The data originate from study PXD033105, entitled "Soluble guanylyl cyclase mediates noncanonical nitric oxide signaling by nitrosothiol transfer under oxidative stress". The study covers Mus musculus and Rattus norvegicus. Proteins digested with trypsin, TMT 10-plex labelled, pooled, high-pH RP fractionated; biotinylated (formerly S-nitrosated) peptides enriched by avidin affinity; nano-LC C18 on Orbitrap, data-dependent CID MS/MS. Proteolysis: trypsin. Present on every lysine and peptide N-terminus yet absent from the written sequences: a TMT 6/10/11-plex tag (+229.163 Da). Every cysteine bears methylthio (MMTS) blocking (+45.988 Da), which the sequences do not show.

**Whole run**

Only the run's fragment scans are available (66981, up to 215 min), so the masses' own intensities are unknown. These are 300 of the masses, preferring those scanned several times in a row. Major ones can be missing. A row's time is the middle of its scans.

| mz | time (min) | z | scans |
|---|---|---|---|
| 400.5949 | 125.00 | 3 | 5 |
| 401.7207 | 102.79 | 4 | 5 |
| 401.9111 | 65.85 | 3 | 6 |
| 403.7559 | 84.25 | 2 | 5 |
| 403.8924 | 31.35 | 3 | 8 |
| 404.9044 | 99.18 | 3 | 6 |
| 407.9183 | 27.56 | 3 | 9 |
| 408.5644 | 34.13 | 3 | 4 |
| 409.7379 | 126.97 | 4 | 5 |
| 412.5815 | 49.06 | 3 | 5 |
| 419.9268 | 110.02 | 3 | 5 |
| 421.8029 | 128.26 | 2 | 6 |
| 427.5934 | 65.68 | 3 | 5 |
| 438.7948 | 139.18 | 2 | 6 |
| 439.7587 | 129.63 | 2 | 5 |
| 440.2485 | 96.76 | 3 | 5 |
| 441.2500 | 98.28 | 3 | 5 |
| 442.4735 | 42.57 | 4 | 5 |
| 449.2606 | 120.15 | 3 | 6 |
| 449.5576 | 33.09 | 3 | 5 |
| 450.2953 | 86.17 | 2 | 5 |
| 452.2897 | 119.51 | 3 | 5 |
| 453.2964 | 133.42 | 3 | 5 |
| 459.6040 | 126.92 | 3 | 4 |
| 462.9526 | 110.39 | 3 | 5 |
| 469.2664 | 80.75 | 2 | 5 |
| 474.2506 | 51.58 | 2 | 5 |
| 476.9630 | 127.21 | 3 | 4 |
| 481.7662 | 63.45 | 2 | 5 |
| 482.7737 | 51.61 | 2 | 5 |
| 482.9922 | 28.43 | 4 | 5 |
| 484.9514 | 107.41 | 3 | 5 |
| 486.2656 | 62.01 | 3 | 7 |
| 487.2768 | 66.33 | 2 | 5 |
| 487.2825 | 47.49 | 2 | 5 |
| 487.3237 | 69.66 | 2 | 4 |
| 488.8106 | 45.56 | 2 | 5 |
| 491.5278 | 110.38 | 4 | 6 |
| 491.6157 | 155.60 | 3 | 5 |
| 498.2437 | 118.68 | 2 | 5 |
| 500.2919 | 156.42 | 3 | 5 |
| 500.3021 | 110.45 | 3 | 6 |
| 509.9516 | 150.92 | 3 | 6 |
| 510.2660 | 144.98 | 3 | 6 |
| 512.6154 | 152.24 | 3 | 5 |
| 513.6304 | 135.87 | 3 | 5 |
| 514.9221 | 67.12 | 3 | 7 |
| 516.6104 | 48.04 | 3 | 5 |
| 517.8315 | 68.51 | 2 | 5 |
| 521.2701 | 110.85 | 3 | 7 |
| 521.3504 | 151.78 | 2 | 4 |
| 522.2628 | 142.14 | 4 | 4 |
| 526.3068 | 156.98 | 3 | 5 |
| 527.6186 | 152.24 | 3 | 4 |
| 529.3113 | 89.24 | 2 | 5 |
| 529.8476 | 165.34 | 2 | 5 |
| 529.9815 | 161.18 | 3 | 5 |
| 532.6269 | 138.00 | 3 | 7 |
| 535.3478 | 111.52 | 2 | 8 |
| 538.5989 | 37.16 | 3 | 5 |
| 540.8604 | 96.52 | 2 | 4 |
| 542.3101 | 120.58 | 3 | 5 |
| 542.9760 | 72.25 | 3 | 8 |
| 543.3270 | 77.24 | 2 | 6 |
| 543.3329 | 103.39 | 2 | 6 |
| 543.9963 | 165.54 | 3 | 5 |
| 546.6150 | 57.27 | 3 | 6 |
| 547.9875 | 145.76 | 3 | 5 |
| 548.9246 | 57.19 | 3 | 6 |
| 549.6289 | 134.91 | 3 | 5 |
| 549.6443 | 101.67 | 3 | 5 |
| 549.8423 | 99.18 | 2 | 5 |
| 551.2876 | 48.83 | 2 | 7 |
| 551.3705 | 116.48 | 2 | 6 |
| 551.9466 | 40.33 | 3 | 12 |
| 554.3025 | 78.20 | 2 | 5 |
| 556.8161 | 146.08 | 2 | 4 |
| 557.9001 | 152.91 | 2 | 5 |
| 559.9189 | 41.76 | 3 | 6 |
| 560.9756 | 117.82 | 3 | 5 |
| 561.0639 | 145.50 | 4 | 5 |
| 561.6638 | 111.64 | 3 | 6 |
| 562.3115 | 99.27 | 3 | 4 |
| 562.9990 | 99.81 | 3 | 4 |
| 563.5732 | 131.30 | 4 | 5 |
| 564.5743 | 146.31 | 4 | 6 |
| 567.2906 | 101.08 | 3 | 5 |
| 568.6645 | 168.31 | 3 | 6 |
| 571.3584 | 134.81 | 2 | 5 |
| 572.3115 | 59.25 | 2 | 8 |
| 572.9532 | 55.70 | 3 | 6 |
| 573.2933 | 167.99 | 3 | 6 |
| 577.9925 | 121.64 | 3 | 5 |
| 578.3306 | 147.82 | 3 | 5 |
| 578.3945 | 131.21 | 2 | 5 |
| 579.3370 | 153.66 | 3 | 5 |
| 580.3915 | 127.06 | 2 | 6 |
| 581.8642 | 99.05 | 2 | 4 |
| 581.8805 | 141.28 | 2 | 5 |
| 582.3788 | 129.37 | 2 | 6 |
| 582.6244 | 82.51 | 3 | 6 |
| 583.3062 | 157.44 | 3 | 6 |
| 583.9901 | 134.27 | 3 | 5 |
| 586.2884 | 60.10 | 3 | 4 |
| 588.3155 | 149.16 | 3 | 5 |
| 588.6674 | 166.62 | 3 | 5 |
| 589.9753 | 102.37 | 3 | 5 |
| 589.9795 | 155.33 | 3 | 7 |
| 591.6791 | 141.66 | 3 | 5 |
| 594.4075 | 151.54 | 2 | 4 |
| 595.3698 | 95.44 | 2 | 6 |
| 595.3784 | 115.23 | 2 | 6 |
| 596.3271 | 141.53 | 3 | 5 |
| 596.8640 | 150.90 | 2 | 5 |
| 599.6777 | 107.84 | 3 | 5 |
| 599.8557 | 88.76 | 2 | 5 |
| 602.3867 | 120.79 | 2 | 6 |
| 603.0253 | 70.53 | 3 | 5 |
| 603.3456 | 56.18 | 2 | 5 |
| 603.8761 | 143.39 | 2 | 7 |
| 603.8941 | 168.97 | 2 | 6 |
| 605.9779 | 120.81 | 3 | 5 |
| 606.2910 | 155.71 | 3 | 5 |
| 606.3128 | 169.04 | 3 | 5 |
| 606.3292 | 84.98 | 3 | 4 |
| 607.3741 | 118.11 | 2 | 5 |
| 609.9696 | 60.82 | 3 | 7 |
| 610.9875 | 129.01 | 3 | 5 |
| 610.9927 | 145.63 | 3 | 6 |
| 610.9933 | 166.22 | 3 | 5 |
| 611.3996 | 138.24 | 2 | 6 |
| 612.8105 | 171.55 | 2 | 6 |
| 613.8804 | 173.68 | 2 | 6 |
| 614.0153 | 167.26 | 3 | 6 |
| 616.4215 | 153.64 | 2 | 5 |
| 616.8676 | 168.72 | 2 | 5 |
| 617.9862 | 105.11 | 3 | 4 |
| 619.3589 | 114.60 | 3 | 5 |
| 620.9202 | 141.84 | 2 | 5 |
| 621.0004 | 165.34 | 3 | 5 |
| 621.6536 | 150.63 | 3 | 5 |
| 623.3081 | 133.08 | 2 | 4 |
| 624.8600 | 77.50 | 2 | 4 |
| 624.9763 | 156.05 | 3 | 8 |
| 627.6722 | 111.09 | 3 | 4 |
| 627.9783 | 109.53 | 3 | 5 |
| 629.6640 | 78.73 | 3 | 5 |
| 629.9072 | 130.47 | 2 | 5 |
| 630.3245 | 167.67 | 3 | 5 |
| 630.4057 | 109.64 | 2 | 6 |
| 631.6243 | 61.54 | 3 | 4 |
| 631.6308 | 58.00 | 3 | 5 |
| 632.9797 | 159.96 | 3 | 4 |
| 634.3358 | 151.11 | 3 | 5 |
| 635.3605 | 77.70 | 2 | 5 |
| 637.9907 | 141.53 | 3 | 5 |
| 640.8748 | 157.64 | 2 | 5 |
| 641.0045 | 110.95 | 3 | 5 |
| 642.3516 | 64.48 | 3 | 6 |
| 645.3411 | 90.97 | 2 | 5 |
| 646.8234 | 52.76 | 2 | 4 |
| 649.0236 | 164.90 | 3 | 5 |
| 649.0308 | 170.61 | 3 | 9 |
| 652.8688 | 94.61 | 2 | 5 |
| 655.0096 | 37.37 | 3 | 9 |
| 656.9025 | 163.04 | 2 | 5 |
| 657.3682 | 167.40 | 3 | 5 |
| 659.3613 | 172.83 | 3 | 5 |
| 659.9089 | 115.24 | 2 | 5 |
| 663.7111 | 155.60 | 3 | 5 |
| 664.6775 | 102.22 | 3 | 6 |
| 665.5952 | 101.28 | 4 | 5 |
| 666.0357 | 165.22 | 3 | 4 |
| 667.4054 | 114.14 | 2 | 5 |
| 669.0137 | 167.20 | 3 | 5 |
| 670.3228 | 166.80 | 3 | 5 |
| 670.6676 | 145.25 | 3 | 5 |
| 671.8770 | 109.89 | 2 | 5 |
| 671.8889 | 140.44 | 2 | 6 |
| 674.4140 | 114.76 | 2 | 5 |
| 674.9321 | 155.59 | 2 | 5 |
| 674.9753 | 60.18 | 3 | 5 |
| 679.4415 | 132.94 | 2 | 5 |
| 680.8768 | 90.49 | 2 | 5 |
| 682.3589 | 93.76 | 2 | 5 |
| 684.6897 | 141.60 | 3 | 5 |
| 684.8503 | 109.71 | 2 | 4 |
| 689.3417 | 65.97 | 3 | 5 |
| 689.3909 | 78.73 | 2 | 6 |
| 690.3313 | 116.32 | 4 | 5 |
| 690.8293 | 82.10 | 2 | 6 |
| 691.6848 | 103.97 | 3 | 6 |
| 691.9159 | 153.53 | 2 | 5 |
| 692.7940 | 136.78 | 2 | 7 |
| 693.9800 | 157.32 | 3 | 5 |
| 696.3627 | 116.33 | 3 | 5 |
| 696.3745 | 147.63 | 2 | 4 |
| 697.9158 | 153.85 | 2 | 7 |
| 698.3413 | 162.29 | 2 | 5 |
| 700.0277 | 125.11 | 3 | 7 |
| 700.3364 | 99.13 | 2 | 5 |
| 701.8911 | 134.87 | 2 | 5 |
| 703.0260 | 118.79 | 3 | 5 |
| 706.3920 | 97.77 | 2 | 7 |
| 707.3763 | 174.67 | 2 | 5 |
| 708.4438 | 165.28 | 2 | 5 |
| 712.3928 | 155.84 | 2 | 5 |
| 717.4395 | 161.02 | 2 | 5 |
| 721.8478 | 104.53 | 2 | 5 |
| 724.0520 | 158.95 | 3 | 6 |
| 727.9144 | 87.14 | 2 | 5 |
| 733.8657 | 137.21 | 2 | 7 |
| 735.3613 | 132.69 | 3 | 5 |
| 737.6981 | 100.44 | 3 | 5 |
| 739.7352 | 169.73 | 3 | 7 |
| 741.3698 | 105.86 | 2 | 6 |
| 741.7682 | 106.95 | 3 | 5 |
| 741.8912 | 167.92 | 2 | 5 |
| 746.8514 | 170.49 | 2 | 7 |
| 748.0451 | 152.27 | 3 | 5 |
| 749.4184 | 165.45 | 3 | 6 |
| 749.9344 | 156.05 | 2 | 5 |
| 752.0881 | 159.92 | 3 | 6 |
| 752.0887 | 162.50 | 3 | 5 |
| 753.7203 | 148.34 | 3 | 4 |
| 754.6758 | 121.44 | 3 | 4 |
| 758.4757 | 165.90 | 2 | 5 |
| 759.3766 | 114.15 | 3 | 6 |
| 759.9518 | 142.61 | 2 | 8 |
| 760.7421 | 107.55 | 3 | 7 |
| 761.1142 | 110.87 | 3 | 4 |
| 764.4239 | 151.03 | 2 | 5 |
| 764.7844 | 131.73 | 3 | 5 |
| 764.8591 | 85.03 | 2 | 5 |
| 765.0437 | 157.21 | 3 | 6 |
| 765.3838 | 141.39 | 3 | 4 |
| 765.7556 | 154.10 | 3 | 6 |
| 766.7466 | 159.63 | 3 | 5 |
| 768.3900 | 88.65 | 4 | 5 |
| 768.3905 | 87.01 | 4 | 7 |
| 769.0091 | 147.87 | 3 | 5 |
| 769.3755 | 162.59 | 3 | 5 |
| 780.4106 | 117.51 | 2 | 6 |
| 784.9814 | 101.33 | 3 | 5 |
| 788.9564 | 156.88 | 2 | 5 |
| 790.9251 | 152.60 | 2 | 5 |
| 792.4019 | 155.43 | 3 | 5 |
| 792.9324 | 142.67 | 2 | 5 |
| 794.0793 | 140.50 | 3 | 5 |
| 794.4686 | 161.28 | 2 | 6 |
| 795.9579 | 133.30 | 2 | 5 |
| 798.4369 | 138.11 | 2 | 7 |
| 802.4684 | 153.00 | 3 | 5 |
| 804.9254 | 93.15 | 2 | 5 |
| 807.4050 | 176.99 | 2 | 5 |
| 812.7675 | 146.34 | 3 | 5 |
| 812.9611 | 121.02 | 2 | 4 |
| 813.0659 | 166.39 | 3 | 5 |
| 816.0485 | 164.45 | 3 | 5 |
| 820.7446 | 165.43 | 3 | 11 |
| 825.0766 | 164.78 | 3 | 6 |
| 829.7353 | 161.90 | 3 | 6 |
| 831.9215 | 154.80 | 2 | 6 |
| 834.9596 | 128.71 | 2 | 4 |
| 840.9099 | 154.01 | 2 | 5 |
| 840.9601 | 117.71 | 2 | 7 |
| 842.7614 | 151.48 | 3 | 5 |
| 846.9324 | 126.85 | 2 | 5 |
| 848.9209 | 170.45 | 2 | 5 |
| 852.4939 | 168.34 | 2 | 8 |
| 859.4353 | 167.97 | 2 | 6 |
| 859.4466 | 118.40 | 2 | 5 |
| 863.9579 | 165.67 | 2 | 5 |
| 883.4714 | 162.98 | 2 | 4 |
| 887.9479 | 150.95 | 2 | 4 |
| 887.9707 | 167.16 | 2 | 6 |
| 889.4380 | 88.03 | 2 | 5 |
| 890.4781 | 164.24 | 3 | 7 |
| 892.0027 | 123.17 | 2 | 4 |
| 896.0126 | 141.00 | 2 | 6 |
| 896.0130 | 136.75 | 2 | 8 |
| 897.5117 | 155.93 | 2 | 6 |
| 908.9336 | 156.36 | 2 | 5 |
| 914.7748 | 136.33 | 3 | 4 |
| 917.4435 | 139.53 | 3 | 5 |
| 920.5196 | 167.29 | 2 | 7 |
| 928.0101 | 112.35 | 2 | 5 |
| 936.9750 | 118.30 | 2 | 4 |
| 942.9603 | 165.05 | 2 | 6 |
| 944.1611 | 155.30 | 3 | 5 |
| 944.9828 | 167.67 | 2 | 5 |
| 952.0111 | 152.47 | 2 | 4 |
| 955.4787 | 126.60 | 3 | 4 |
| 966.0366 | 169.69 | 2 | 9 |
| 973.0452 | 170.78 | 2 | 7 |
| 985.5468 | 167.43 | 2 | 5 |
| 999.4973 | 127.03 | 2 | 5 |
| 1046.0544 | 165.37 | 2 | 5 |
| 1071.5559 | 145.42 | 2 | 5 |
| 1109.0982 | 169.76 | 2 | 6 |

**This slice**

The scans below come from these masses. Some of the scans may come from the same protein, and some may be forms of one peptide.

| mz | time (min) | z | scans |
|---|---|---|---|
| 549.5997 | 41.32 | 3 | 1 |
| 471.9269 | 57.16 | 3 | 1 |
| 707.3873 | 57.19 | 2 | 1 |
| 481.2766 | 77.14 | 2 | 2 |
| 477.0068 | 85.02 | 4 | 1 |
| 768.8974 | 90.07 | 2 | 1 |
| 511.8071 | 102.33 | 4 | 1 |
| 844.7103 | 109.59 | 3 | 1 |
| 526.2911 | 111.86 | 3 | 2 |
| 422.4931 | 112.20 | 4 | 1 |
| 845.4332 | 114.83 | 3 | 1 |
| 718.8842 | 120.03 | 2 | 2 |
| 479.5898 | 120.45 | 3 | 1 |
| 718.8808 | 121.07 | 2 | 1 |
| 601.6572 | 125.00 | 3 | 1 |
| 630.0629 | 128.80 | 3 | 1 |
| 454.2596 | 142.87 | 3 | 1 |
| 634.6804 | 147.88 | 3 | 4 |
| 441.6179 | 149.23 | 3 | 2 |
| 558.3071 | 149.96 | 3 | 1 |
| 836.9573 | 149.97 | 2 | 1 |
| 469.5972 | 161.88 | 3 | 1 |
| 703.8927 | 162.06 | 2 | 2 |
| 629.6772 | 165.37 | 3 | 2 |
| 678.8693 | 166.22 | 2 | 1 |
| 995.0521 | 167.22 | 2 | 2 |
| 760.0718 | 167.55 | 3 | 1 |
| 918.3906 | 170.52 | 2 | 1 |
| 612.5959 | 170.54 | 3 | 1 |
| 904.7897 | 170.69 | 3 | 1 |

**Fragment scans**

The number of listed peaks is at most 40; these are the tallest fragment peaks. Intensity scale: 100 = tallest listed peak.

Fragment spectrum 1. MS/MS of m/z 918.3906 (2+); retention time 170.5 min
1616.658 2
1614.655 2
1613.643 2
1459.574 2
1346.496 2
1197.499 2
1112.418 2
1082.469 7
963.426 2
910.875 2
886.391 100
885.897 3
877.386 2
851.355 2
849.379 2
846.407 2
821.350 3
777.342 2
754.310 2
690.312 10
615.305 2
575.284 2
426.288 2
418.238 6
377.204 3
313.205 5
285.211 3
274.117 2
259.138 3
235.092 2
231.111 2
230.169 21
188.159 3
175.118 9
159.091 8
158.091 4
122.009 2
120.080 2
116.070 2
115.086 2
Top hit: M(+15.99)LCDSWCIEAATR, 0.99
From: Very long-chain specific acyl-CoA dehydrogenase, mitochondrial (Acadvl, P45953, Rattus norvegicus)
Peak annotations:
158.091,y1-NH3
159.091,imm. W
175.118,y1
230.169,whole tag
259.138,y2-NH3
377.204,b1
418.238,y4
426.288,b2-CH4SO
575.284,b3-CH4SO
690.312,b4-CH4SO
754.310,b4
777.342,b5-CH4SO
886.391,precursor-CH4SO 2+
963.426,b6-CH4SO
1082.469,y9
1112.418,b7-CH4SO
1197.499,y10
1346.496,y11
1459.574,y12

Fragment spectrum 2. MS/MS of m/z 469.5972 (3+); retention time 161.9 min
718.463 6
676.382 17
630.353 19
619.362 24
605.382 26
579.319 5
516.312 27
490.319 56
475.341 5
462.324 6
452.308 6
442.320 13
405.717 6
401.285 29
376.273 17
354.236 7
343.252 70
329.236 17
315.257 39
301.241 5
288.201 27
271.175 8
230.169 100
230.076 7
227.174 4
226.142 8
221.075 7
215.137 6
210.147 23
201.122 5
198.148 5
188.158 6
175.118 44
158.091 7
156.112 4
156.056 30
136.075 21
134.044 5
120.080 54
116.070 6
Top hit: IFEGTNDILR, 0.99
From: Very long-chain specific acyl-CoA dehydrogenase, mitochondrial (Acadvl, P45953, Rattus norvegicus)
Peak annotations:
120.080,imm. F
158.091,y1-NH3
175.118,y1
227.174,IL internal
230.076,ND internal
230.169,whole tag
271.175,y2-NH3
288.201,y2
315.257,a1
343.252,b1
401.285,y3
462.324,a2
490.319,b2
516.312,y4
619.362,b3
630.353,y5
676.382,b4

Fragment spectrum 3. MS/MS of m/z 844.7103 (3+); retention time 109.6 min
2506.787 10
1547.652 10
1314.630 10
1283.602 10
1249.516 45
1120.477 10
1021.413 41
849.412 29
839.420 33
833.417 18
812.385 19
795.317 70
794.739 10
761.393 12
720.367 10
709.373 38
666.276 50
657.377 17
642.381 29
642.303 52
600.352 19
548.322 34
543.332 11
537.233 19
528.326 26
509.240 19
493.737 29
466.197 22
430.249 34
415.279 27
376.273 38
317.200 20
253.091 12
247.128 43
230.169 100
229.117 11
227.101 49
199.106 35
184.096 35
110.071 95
Top hit: SCAEEPEVEPEAHEGDGDK, 0.99
From: Hepatoma-derived growth factor (Hdgf, Q8VHK7, Rattus norvegicus)
Peak annotations:
110.071,imm. H
199.106,EP-CO internal
227.101,EP internal
229.117,EV internal
230.169,whole tag
317.200,b1
376.273,y1
466.197,b2
493.737,y7 2+
509.240,a3
537.233,b3
548.322,y3
642.303,y10 2+
666.276,b4
720.367,y5
795.317,b5
849.412,y6
1021.413,b7
1120.477,b8
1249.516,b9
1283.602,y10

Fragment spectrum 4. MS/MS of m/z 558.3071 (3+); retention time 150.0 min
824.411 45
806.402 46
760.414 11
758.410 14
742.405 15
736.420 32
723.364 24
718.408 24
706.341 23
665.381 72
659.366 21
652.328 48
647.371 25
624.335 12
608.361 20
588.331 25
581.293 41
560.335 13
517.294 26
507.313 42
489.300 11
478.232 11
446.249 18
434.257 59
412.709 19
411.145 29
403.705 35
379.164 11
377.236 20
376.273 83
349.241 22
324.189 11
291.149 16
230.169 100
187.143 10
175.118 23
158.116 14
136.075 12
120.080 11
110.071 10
Top hit: FGM(+15.99)AATLAGTMK, 0.99
From: Very long-chain specific acyl-CoA dehydrogenase, mitochondrial (Acadvl, P45953, Rattus norvegicus)
Peak annotations:
120.080,imm. F
230.169,whole tag
324.189,y4-H2O 2+
349.241,a1
376.273,y1
377.236,b1
434.257,b2
489.300,y2-H2O
507.313,y2
517.294,b3-CH4SO
581.293,b3
588.331,b4-CH4SO
608.361,y3
624.335,a4
647.371,y4-H2O
652.328,b4
659.366,b5-CH4SO
665.381,y4
718.408,y5-H2O
723.364,b5
736.420,y5
760.414,b6-CH4SO
806.402,b6-H2O
824.411,b6

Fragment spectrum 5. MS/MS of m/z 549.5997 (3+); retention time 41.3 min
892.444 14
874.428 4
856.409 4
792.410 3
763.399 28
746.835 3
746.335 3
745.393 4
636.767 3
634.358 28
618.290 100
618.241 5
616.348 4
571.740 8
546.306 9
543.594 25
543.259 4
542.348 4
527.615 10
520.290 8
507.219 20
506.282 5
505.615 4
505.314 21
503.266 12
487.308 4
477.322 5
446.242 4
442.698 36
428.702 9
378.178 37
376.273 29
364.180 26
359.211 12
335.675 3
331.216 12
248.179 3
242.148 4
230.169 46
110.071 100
Top hit: ESGDHEEEEK, 0.99
From: Hepatoma-derived growth factor (Hdgf, Q8VHK7, Rattus norvegicus)
Peak annotations:
110.071,imm. H
230.169,whole tag
331.216,a1
359.211,b1
376.273,y1
378.178,b5 2+
442.698,b6 2+
446.242,b2
487.308,y2-H2O
503.266,b3
505.314,y2
507.219,b7 2+
543.594,precursor-H2O 3+
571.740,b8 2+
616.348,y3-H2O
618.290,b4
634.358,y3
745.393,y4-H2O
763.399,y4
874.428,y5-H2O
892.444,y5

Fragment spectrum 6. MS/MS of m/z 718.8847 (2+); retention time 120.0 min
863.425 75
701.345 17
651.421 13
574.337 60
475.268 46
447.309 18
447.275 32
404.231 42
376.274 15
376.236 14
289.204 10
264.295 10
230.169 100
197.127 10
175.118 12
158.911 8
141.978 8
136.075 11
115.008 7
Top hit: SSAVPSPCGK, 0.90
From: Very long-chain specific acyl-CoA dehydrogenase, mitochondrial (Acadvl, P45953, Rattus norvegicus)
Peak annotations:
197.127,VP internal
230.169,whole tag
289.204,a1
376.236,a2
376.274,y1
404.231,b2
447.275,a3
475.268,b3
574.337,b4
863.425,y6

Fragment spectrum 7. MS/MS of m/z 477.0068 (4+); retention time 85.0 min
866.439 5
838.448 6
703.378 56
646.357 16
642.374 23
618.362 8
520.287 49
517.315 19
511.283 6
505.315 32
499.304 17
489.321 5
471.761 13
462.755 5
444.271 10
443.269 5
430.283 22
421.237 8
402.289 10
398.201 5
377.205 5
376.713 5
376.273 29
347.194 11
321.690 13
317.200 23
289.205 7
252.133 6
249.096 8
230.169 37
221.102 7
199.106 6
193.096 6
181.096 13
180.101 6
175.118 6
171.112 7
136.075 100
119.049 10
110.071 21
Top hit: SLSEGYPTAQHEK, 0.99
From: Very long-chain specific acyl-CoA dehydrogenase, mitochondrial (Acadvl, P45953, Rattus norvegicus)
Peak annotations:
110.071,imm. H
136.075,imm. Y
171.112,PT-CO internal
181.096,PT-H2O internal
199.106,PT internal
230.169,whole tag
289.205,a1
317.200,b1
321.690,y3 2+
347.194,y7 3+
376.273,y1
376.713,y4-H2O 2+
377.205,y4-NH3 2+
398.201,PTAQ internal
402.289,a2
421.237,y5 2+
430.283,b2
462.755,y6-H2O 2+
471.761,y6 2+
489.321,a3
499.304,b3-H2O
505.315,y2
511.283,y7-H2O 2+
517.315,b3
520.287,y7 2+
618.362,a4
642.374,y3
646.357,b4
703.378,b5
838.448,a6
866.439,b6

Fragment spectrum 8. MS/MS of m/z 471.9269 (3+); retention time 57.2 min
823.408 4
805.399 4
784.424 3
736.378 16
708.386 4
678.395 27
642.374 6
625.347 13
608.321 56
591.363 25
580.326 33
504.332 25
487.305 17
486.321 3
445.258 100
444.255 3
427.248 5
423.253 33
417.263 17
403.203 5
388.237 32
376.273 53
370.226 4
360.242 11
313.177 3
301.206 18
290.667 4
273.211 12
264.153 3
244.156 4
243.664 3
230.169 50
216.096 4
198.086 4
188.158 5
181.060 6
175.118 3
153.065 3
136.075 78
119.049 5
Top hit: ASGYQSSQK, 0.99
From: Hepatoma-derived growth factor (Hdgf, Q8VHK7, Rattus norvegicus)
Peak annotations:
136.075,imm. Y
198.086,QS-H2O internal
216.096,QS internal
230.169,whole tag
244.156,y2-NH3 2+
273.211,a1
301.206,b1
360.242,a2
370.226,b2-H2O
376.273,y1
388.237,b2
417.263,a3
427.248,b3-H2O
445.258,b3
486.321,y2-H2O
487.305,y2-NH3
504.332,y2
580.326,a4
591.363,y3
608.321,b4
678.395,y4
708.386,a5
736.378,b5
805.399,b6-H2O
823.408,b6

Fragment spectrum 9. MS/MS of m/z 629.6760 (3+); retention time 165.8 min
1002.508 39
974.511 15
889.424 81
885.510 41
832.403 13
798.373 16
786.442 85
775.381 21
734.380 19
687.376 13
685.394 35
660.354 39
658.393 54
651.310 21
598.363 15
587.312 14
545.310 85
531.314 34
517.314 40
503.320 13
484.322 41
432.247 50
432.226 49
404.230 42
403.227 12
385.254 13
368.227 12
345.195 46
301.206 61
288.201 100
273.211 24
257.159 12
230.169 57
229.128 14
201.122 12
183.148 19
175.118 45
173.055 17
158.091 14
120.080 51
Top hit: AMVEN(+0.98)GGLVTSNPLRV, 0.99
From: Very long-chain specific acyl-CoA dehydrogenase, mitochondrial (Acadvl, P45953, Rattus norvegicus)
Peak annotations:
173.055,N(+0.98)G internal
201.122,VT internal
230.169,whole tag
257.159,y2-NH3
273.211,a1
301.206,b1
432.247,b2
484.322,y4
503.320,a3
531.314,b3
598.363,y5
660.354,b4
685.394,y6
775.381,b5
786.442,y7
832.403,b6
885.510,y8
889.424,b7
974.511,a8
1002.508,b8

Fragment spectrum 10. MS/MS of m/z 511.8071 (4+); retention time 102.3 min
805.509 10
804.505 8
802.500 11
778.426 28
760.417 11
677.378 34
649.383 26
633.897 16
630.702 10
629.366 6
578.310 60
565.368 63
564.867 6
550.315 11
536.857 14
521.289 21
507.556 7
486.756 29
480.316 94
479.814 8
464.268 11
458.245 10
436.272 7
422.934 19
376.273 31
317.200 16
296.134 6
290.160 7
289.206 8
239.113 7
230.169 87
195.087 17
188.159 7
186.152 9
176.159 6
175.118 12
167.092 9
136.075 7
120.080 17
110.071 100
Top hit: SFGGVTHGLPEKK, 0.99
From: Very long-chain specific acyl-CoA dehydrogenase, mitochondrial (Acadvl, P45953, Rattus norvegicus)
Peak annotations:
110.071,imm. H
120.080,imm. F
167.092,HG-CO internal
195.087,HG internal
230.169,whole tag
239.113,TH internal
289.206,a1
296.134,THG internal
317.200,b1
376.273,y1
422.934,y7 3+
436.272,a2
458.245,b7 2+
464.268,b2
480.316,y4 2+
486.756,b8 2+
521.289,b3
536.857,y5 2+
550.315,a4
565.368,y6 2+
578.310,b4
633.897,y7 2+
649.383,a5
677.378,b5
760.417,b6-H2O
778.426,b6

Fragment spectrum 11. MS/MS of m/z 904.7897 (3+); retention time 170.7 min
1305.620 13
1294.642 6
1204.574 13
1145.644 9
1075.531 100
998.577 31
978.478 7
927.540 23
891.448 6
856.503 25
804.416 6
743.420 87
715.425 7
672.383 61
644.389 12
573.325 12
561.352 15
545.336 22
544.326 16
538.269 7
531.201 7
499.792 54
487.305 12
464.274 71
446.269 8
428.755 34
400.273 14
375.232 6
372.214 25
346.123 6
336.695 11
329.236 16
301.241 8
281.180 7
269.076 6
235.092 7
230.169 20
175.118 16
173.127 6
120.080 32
Top hit: VASGQALAAFCLTEPSSGSDVASIR, 0.99
From: Very long-chain specific acyl-CoA dehydrogenase, mitochondrial (Acadvl, P45953, Rattus norvegicus)
Peak annotations:
120.080,imm. F
175.118,y1
230.169,whole tag
301.241,a1
329.236,b1
375.232,y3
400.273,b2
446.269,y4
487.305,b3
531.201,PSSGSD internal
538.269,y11 2+
544.326,b4
545.336,y5
644.389,a5
672.383,b5
715.425,a6
743.420,b6
804.416,y8
856.503,b7
891.448,y9
927.540,b8
978.478,y10
998.577,b9
1075.531,y11
1145.644,b10
1204.574,y12
1294.642,b11
1305.620,y13

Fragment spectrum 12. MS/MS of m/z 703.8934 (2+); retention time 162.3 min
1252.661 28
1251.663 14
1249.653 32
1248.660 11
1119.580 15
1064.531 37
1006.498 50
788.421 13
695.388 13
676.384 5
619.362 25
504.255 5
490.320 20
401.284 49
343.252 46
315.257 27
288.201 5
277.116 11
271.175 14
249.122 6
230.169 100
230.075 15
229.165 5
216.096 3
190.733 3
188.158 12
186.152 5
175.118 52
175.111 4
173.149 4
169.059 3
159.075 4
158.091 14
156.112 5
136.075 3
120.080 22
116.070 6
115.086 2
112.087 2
The same neutral mass as scan 2, at another charge and at about the same time. Recurring here: scan 2's b1, b2, b3, b4, y1, y2 and y3.
Top hit: IFEGTNDILR, 0.99
From: Very long-chain specific acyl-CoA dehydrogenase, mitochondrial (Acadvl, P45953, Rattus norvegicus)
Peak annotations:
112.087,imm. R-NH3
120.080,imm. F
158.091,y1-NH3
159.075,GT internal
175.118,y1
216.096,TN internal
230.075,ND internal
230.169,whole tag
249.122,FE-CO internal
271.175,y2-NH3
277.116,FE internal
288.201,y2
315.257,a1
343.252,b1
401.284,y3
490.320,b2
619.362,b3
676.384,b4
788.421,y7
1006.498,b7
1064.531,y9
1119.580,b8

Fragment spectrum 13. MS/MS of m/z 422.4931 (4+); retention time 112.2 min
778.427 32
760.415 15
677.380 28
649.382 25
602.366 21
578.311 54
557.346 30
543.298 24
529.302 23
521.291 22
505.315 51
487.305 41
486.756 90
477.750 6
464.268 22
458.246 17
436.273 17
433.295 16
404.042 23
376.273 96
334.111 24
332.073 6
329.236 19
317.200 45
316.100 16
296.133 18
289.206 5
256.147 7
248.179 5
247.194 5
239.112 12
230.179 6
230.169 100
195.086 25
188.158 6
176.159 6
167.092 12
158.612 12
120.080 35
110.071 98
Relative to scan 10, the neutral mass is about 357.26 Da lighter. The peaks in common include scan 10's b2, b3, b4, b5, b6, b7 2+, b8 2+ and y1.
Top hit: SFGGVTHGLPEK, 0.99
From: Very long-chain specific acyl-CoA dehydrogenase, mitochondrial (Acadvl, P45953, Rattus norvegicus)
Peak annotations:
110.071,imm. H
120.080,imm. F
167.092,HG-CO internal
195.086,HG internal
230.169,whole tag
239.112,TH internal
289.206,a1
296.133,THG internal
317.200,b1
376.273,y1
436.273,a2
458.246,b7 2+
464.268,b2
477.750,b8-H2O 2+
486.756,b8 2+
487.305,y2-H2O
505.315,y2
521.291,b3
543.298,b9 2+
578.311,b4
602.366,y3
649.382,a5
677.380,b5
760.415,b6-H2O
778.427,b6

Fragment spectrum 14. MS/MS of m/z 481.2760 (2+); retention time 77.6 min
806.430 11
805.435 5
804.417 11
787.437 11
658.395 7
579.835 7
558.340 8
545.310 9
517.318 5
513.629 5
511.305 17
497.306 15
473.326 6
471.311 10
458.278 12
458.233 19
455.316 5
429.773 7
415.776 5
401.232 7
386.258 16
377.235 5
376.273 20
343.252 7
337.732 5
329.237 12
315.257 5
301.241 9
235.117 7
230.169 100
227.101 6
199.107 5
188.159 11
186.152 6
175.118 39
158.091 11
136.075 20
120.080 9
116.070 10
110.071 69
Top hit: unidentified

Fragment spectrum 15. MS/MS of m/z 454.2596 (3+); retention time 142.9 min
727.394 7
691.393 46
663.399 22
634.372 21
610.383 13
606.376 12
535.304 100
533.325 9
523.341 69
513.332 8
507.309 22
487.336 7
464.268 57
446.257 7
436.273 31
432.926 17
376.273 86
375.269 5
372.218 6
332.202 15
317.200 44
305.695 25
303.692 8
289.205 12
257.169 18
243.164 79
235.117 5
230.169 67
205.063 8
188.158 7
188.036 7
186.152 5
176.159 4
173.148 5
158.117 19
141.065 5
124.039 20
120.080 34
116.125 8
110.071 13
Top hit: SFAVGM(+15.99)FK, 0.99
From: Very long-chain specific acyl-CoA dehydrogenase, mitochondrial (Acadvl, P45953, Rattus norvegicus)
Peak annotations:
120.080,imm. F
205.063,GM(+15.99) internal
230.169,whole tag
289.205,a1
317.200,b1
376.273,y1
432.926,precursor-CH4SO 3+
436.273,a2
446.257,b2-H2O
464.268,b2
507.309,a3
523.341,y2
535.304,b3
606.376,a4
634.372,b4
663.399,a5
691.393,b5
727.394,y4

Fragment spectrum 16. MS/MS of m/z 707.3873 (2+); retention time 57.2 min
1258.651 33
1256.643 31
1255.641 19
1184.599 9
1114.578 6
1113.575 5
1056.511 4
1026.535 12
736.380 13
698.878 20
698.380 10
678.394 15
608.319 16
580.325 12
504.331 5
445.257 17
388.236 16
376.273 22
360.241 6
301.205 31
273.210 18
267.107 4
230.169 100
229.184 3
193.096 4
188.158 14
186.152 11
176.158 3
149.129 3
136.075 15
The same neutral mass as scan 8, in a different charge state and at about the same time. The peaks in common include that scan's b1, b2, b3, b4, b5, y1, y2 and y4.
Top hit: ASGYQSSQK, 0.99
From: Hepatoma-derived growth factor (Hdgf, Q8VHK7, Rattus norvegicus)
Peak annotations:
136.075,imm. Y
230.169,whole tag
273.210,a1
301.205,b1
360.241,a2
376.273,y1
388.236,b2
445.257,b3
504.331,y2
580.325,a4
608.319,b4
678.394,y4
698.380,precursor-H2O 2+
698.878,precursor-NH3 2+
736.380,b5
1026.535,y7
1113.575,y8
1114.578,y8 13C

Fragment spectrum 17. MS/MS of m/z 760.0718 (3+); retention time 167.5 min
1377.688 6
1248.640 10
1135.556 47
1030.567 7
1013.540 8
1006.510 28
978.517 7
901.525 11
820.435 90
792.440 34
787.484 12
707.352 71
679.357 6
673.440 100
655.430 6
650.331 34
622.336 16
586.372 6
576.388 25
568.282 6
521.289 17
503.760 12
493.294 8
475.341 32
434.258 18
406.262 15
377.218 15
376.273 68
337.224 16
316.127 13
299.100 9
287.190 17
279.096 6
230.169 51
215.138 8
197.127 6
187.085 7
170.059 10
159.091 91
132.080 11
Top hit: GFSEGLWEIENNPTVK, 0.99
From: Hepatoma-derived growth factor (Hdgf, Q8VHK7, Rattus norvegicus)
Peak annotations:
159.091,imm. W
230.169,whole tag
287.190,b1
316.127,WE internal
337.224,y4 2+
376.273,y1
406.262,a2
434.258,b2
475.341,y2
493.294,a3
521.289,b3
576.388,y3
622.336,a4
650.331,b4
655.430,y4-H2O
673.440,y4
679.357,a5
707.352,b5
787.484,y5
792.440,a6
820.435,b6
901.525,y6
978.517,a7
1006.510,b7
1013.540,y7-NH3
1030.567,y7
1135.556,b8
1248.640,b9
1377.688,b10

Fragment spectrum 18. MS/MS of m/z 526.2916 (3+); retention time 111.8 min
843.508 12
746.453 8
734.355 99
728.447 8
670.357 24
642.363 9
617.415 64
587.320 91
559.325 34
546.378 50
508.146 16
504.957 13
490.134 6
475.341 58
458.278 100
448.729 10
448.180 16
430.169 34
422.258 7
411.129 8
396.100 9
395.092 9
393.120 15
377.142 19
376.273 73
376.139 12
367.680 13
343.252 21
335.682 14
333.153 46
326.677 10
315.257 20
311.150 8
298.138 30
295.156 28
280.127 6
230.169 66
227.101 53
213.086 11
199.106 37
Top hit: IDEM(+15.99)PEAAVK, 0.99
From: Hepatoma-derived growth factor (Hdgf, Q8VHK7, Rattus norvegicus)
Peak annotations:
199.106,PE-CO internal
227.101,PE internal
230.169,whole tag
280.127,PEA-H2O internal
298.138,PEA internal
315.257,a1
343.252,b1
376.273,y1
422.258,y6 2+
458.278,b2
475.341,y2
504.957,precursor-CH4SO 3+
546.378,y3
559.325,a3
587.320,b3
617.415,y4
670.357,b4-CH4SO
728.447,y5-H2O
734.355,b4
746.453,y5
843.508,y6

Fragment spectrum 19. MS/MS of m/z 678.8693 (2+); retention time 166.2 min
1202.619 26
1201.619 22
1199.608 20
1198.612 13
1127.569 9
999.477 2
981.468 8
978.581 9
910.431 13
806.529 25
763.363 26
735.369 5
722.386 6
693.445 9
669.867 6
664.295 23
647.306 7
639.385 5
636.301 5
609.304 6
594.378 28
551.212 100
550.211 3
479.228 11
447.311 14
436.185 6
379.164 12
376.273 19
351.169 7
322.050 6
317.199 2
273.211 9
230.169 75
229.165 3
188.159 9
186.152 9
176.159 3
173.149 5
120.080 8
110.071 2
Top hit: CGDLVFAK, 0.99
From: Hepatoma-derived growth factor (Hdgf, Q8VHK7, Rattus norvegicus)
Peak annotations:
120.080,imm. F
230.169,whole tag
351.169,a1
376.273,y1
379.164,b1
436.185,b2
447.311,y2
551.212,b3
594.378,y3
636.301,a4
664.295,b4
669.867,precursor-H2O 2+
693.445,y4
735.369,a5
763.363,b5
806.529,y5
910.431,b6
978.581,y7
981.468,b7

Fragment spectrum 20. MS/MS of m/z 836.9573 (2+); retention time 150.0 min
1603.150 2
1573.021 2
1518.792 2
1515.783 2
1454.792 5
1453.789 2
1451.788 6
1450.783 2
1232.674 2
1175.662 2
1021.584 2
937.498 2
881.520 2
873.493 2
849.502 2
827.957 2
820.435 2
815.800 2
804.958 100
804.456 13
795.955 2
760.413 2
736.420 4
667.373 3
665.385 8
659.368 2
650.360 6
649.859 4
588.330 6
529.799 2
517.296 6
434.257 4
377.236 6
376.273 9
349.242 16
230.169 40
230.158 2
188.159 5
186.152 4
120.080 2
The same neutral mass as scan 4, in a different charge state and at about the same time. Recurring here: that scan's b1, b2, y1, y4 and y5.
Top hit: FGM(+15.99)AATLAGTMK, 0.99
From: Very long-chain specific acyl-CoA dehydrogenase, mitochondrial (Acadvl, P45953, Rattus norvegicus)
Peak annotations:
120.080,imm. F
230.169,whole tag
349.242,a1
376.273,y1
377.236,b1
434.257,b2
517.296,b3-CH4SO
588.330,b4-CH4SO
659.368,b5-CH4SO
665.385,y4
736.420,y5
760.413,b6-CH4SO
804.958,precursor-CH4SO 2+
827.957,precursor-H2O 2+
849.502,y6
873.493,b7-CH4SO
937.498,b7
1021.584,y8
1175.662,y10-CH4SO
1232.674,y11-CH4SO

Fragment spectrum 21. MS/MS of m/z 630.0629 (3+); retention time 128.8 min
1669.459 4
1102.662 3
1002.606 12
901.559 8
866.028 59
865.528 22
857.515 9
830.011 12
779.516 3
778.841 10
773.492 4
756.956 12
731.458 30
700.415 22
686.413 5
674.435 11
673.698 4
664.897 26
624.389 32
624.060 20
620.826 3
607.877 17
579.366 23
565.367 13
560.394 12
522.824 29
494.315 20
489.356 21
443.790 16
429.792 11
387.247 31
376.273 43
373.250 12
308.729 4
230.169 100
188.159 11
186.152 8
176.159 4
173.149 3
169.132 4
Top hit: GKELTGLGNALK, 0.99
From: Very long-chain specific acyl-CoA dehydrogenase, mitochondrial (Acadvl, P45953, Rattus norvegicus)
Peak annotations:
230.169,whole tag
376.273,y1
387.247,b3 2+
443.790,b4 2+
489.356,y2
494.315,b5 2+
522.824,b6 2+
560.394,y3
579.366,b7 2+
607.877,b8 2+
624.060,precursor-H2O 3+
624.389,precursor-NH3 3+
664.897,b9 2+
674.435,y4
700.415,b10 2+
731.458,y5
756.956,b11 2+
773.492,b3
901.559,y7
1002.606,y8

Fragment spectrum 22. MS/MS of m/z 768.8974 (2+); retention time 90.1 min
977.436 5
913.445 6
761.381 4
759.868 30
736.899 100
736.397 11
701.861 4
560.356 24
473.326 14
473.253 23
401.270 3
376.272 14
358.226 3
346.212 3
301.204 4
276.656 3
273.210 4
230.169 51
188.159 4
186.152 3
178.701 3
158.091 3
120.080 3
Top hit: AGDM(+15.99)LEDSPK, 0.99
From: Hepatoma-derived growth factor (Hdgf, Q8VHK7, Rattus norvegicus)
Peak annotations:
230.169,whole tag
273.210,a1
301.204,b1
358.226,b2
376.272,y1
473.253,b3
473.326,y2
560.356,y3
736.899,precursor-CH4SO 2+
913.445,b7-CH4SO
977.436,b7

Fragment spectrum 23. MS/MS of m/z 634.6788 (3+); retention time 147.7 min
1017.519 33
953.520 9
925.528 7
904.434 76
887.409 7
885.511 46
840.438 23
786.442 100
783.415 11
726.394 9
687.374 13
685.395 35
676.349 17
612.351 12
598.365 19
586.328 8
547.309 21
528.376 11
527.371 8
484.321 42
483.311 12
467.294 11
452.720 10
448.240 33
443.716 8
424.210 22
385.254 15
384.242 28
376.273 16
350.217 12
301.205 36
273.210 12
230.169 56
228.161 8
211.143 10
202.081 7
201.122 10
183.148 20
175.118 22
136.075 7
Relative to scan 9, this peptide measures about 15.01 Da heavier. Shared peaks include scan 9's b1, y4, y5, y6, y7 and y8. Moved by the same mass: scan 9's b7 to 904.434, b8 to 1017.519.
Top hit: AM(+15.99)VENGGLVTSNPLRV, 0.99
From: Very long-chain specific acyl-CoA dehydrogenase, mitochondrial (Acadvl, P45953, Rattus norvegicus)
Peak annotations:
183.148,PL-CO internal
201.122,VT internal
202.081,SN internal
211.143,PL internal
230.169,whole tag
273.210,a1
301.205,b1
384.242,b2-CH4SO
448.240,b2
467.294,y4-NH3
483.311,b3-CH4SO
484.321,y4
547.309,b3
598.365,y5
612.351,b4-CH4SO
676.349,b4
685.395,y6
726.394,b5-CH4SO
783.415,b6-CH4SO
786.442,y7
840.438,b7-CH4SO
885.511,y8
887.409,b7-NH3
904.434,b7
953.520,b8-CH4SO
1017.519,b8

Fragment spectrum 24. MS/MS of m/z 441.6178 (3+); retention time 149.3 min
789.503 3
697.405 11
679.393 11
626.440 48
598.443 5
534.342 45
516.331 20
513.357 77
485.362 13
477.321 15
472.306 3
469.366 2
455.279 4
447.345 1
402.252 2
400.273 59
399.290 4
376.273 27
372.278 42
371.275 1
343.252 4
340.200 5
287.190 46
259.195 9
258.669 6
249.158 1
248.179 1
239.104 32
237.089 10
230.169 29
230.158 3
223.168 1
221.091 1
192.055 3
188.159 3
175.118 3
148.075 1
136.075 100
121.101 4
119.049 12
Top hit: GILLYGTK, 0.99
From: Very long-chain specific acyl-CoA dehydrogenase, mitochondrial (Acadvl, P45953, Rattus norvegicus)
Peak annotations:
136.075,imm. Y
221.091,YG internal
230.158,y2-H2O 2+
230.169,whole tag
258.669,y3-H2O 2+
259.195,a1
287.190,b1
340.200,y4-H2O 2+
372.278,a2
376.273,y1
400.273,b2
477.321,y2
485.362,a3
513.357,b3
516.331,y3-H2O
534.342,y3
598.443,a4
626.440,b4
679.393,y4-H2O
697.405,y4
789.503,b5

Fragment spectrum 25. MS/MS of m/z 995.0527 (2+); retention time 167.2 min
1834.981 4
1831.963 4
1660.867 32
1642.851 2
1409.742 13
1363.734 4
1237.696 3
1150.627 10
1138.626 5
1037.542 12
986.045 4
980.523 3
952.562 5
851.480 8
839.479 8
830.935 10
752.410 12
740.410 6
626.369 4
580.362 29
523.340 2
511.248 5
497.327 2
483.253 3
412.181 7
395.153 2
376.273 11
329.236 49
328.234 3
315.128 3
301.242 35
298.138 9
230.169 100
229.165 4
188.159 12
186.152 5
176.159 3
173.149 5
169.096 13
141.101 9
Top hit: VPAENVLGEVGDGFK, 0.99
From: Very long-chain specific acyl-CoA dehydrogenase, mitochondrial (Acadvl, P45953, Rattus norvegicus)
Peak annotations:
141.101,PA-CO internal
169.096,PA internal
230.169,whole tag
298.138,PAE internal
301.242,a1
315.128,AEN internal
329.236,b1
376.273,y1
412.181,PAEN internal
497.327,b3
511.248,PAENV internal
523.340,y2
580.362,y3
626.369,b4
740.410,b5
752.410,y5
830.935,y14 2+
839.479,b6
851.480,y6
952.562,b7
980.523,y7
986.045,precursor-H2O 2+
1037.542,y8
1138.626,b9
1150.627,y9
1237.696,b10
1363.734,y11
1409.742,b12
1642.851,y14-H2O
1660.867,y14

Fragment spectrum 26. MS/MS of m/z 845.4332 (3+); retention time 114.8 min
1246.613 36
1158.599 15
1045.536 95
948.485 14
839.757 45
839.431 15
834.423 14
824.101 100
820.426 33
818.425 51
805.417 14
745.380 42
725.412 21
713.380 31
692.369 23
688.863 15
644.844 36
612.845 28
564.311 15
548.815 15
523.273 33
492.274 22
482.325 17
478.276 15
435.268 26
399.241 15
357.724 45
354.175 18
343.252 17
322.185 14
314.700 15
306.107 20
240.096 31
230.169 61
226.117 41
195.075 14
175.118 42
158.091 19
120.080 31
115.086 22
Top hit: IRENM(+15.99)ASLQSNPQQQELFR, 0.99
From: Very long-chain specific acyl-CoA dehydrogenase, mitochondrial (Acadvl, P45953, Rattus norvegicus)
Peak annotations:
120.080,imm. F
158.091,y1-NH3
175.118,y1
226.117,PQ internal
230.169,whole tag
314.700,b3 2+
322.185,y2
343.252,b1
354.175,PQQ internal
435.268,y3
482.325,b2-NH3
523.273,y8 2+
564.311,y4
644.844,b9 2+
692.369,y5
725.412,b4-NH3
745.380,b11 2+
820.426,y6
824.101,precursor-CH4SO 3+
839.431,precursor-H2O 3+
839.757,precursor-NH3 3+
948.485,y7
1045.536,y8
1246.613,y10

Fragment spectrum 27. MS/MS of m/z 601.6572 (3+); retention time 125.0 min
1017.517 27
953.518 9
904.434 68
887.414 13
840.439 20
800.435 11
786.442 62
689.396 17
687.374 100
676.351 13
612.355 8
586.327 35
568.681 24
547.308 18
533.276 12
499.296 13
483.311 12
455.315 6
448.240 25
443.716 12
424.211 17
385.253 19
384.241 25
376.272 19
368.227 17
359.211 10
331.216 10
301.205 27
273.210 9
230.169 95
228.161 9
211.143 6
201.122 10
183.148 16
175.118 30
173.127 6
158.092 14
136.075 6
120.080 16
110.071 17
Compared with scan 23, this peptide measures about 99.06 Da lighter. Recurring here: that scan's b1, b2, b3, b4, b7 and b8. Shifted by that mass: that scan's y4 to 385.253 (y3 here), y5 to 499.296 (y4 here), y6 to 586.327 (y5 here), y7 to 687.374 (y6 here), y8 to 786.442 (y7 here).
Top hit: AM(+15.99)VENGGLVTSNPLR, 0.99
From: Very long-chain specific acyl-CoA dehydrogenase, mitochondrial (Acadvl, P45953, Rattus norvegicus)
Peak annotations:
158.092,y1-NH3
173.127,VT-CO internal
175.118,y1
183.148,PL-CO internal
201.122,VT internal
211.143,PL internal
230.169,whole tag
273.210,a1
301.205,b1
368.227,y3-NH3
384.241,b2-CH4SO
385.253,y3
448.240,b2
483.311,b3-CH4SO
499.296,y4
547.308,b3
586.327,y5
612.355,b4-CH4SO
676.351,b4
687.374,y6
786.442,y7
840.439,b7-CH4SO
887.414,b7-NH3
904.434,b7
953.518,b8-CH4SO
1017.517,b8

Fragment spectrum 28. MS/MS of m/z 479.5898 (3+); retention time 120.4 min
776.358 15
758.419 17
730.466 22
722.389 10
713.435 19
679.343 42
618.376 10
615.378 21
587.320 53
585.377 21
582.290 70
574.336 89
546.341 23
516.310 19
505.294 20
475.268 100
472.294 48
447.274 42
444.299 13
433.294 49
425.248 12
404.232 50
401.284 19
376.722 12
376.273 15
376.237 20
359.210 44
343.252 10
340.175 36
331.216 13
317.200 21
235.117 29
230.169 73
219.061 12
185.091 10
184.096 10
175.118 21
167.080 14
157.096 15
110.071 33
Same neutral mass as scan 6, at another charge and at about the same time. The peaks in common include scan 6's b2, b3, b4 and y1.
Top hit: SSAVPSPCGK, 0.99
From: Very long-chain specific acyl-CoA dehydrogenase, mitochondrial (Acadvl, P45953, Rattus norvegicus)
Peak annotations:
157.096,PS-CO internal
167.080,PS-H2O internal
185.091,PS internal
230.169,whole tag
317.200,b1
340.175,y4 2+
376.237,a2
376.273,y1
404.232,b2
433.294,y2
447.274,a3
475.268,b3
546.341,a4
574.336,b4
582.290,y3
679.343,y4
758.419,b6
Likely co-fragmented peptide: LEDPHVDIIR/3 at m/z 479.27, with y1 175.118, y3 401.284, b2 472.294, y4 516.310, b3 587.320, y5 615.378

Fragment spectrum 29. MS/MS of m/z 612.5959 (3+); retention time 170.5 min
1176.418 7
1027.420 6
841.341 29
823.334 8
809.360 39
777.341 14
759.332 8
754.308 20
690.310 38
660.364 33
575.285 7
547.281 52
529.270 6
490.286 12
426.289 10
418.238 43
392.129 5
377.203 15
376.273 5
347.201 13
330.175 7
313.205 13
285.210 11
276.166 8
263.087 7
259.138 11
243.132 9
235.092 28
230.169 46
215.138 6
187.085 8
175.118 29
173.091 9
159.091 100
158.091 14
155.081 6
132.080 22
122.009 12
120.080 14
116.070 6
Same neutral mass as scan 1, in a different charge state and at about the same time. The peaks in common include scan 1's b1, b4, y1 and y4.
Top hit: M(+15.99)LCDSWCIEAATR, 0.99
From: Very long-chain specific acyl-CoA dehydrogenase, mitochondrial (Acadvl, P45953, Rattus norvegicus)
Peak annotations:
155.081,AT-H2O internal
158.091,y1-NH3
159.091,imm. W
173.091,AT internal
175.118,y1
215.138,IE-CO internal
230.169,whole tag
235.092,LC-CO internal
243.132,IE internal
259.138,y2-NH3
263.087,LC internal
276.166,y2
330.175,y3-NH3
347.201,y3
377.203,b1
392.129,CIE internal
418.238,y4
426.289,b2-CH4SO
490.286,b2
529.270,y5-H2O
547.281,y5
575.285,b3-CH4SO
660.364,y6
690.310,b4-CH4SO
754.308,b4
777.341,b5-CH4SO
809.360,y7
823.334,b5-H2O
841.341,b5
1027.420,b6
1176.418,b7

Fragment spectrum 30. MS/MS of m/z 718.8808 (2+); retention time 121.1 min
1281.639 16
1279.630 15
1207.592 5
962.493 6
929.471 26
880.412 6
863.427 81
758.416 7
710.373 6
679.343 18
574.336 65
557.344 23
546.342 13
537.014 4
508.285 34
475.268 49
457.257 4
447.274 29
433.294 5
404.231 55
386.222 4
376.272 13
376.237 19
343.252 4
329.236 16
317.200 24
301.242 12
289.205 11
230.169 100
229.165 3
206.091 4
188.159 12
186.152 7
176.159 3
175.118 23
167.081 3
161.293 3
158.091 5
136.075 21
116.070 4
The same neutral mass as scan 28, in a different charge state. The peaks in common include that scan's b1, b2, b3, b4, b6, y1, y2 and y4.
Top hit: SSAVPSPCGK, 0.99
From: Very long-chain specific acyl-CoA dehydrogenase, mitochondrial (Acadvl, P45953, Rattus norvegicus)
Peak annotations:
230.169,whole tag
289.205,a1
317.200,b1
376.237,a2
376.272,y1
386.222,b2-H2O
404.231,b2
433.294,y2
447.274,a3
457.257,b3-H2O
475.268,b3
546.342,a4
574.336,b4
679.343,y4
710.373,precursor-NH3 2+
758.416,b6
863.427,y6
962.493,y7

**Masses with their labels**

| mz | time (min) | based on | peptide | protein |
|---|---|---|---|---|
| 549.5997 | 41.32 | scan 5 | ESGDHEEEEK | Hdgf |
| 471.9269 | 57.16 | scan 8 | ASGYQSSQK | Hdgf |
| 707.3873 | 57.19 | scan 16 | ASGYQSSQK | Hdgf |
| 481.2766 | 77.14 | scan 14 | unknown | - |
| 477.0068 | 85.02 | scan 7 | SLSEGYPTAQHEK | Acadvl |
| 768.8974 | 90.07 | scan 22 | AGDM(+15.99)LEDSPK | Hdgf |
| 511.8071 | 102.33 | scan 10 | SFGGVTHGLPEKK | Acadvl |
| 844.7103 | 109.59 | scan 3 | SCAEEPEVEPEAHEGDGDK | Hdgf |
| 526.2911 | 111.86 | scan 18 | IDEM(+15.99)PEAAVK | Hdgf |
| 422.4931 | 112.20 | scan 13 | SFGGVTHGLPEK | Acadvl |
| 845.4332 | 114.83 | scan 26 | IRENM(+15.99)ASLQSNPQQQELFR | Acadvl |
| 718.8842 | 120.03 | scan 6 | SSAVPSPCGK | Acadvl |
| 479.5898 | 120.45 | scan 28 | SSAVPSPCGK | Acadvl |
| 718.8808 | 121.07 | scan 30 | SSAVPSPCGK | Acadvl |
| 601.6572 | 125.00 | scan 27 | AM(+15.99)VENGGLVTSNPLR | Acadvl |
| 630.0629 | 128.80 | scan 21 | GKELTGLGNALK | Acadvl |
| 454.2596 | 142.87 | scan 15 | SFAVGM(+15.99)FK | Acadvl |
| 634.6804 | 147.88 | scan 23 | AM(+15.99)VENGGLVTSNPLRV | Acadvl |
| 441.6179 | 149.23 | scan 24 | GILLYGTK | Acadvl |
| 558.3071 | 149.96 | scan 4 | FGM(+15.99)AATLAGTMK | Acadvl |
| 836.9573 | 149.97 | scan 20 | FGM(+15.99)AATLAGTMK | Acadvl |
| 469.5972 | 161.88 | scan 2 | IFEGTNDILR | Acadvl |
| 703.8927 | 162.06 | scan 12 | IFEGTNDILR | Acadvl |
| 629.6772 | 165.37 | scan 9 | AMVEN(+0.98)GGLVTSNPLRV | Acadvl |
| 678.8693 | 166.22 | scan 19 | CGDLVFAK | Hdgf |
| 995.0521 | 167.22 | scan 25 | VPAENVLGEVGDGFK | Acadvl |
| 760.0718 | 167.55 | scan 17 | GFSEGLWEIENNPTVK | Hdgf |
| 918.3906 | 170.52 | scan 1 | M(+15.99)LCDSWCIEAATR | Acadvl |
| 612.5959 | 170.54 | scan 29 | M(+15.99)LCDSWCIEAATR | Acadvl |
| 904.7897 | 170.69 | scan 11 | VASGQALAAFCLTEPSSGSDVASIR | Acadvl |

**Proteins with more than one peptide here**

- Scans 1, 2, 4, 6, 7, 9, 10, 11, 12, 13, 15, 20, 21, 23, 24, 25, 26, 27, 28, 29 and 30: 15 peptides of Very long-chain specific acyl-CoA dehydrogenase, mitochondrial (Acadvl, P45953, Rattus norvegicus). These scans cover residues 72-79, 188-195, 205-239, 287-299, 317-331, 342-353, 460-469, 481-492, 588-632 and 640-655 of its 655 residues.
- Scans 3, 5, 8, 16, 17, 18, 19 and 22: 7 peptides of Hepatoma-derived growth factor (Hdgf, Q8VHK7, Rattus norvegicus). These scans cover residues 12-19, 30-39, 81-105, 107-125, 158-167 and 171-180 of its 237 residues.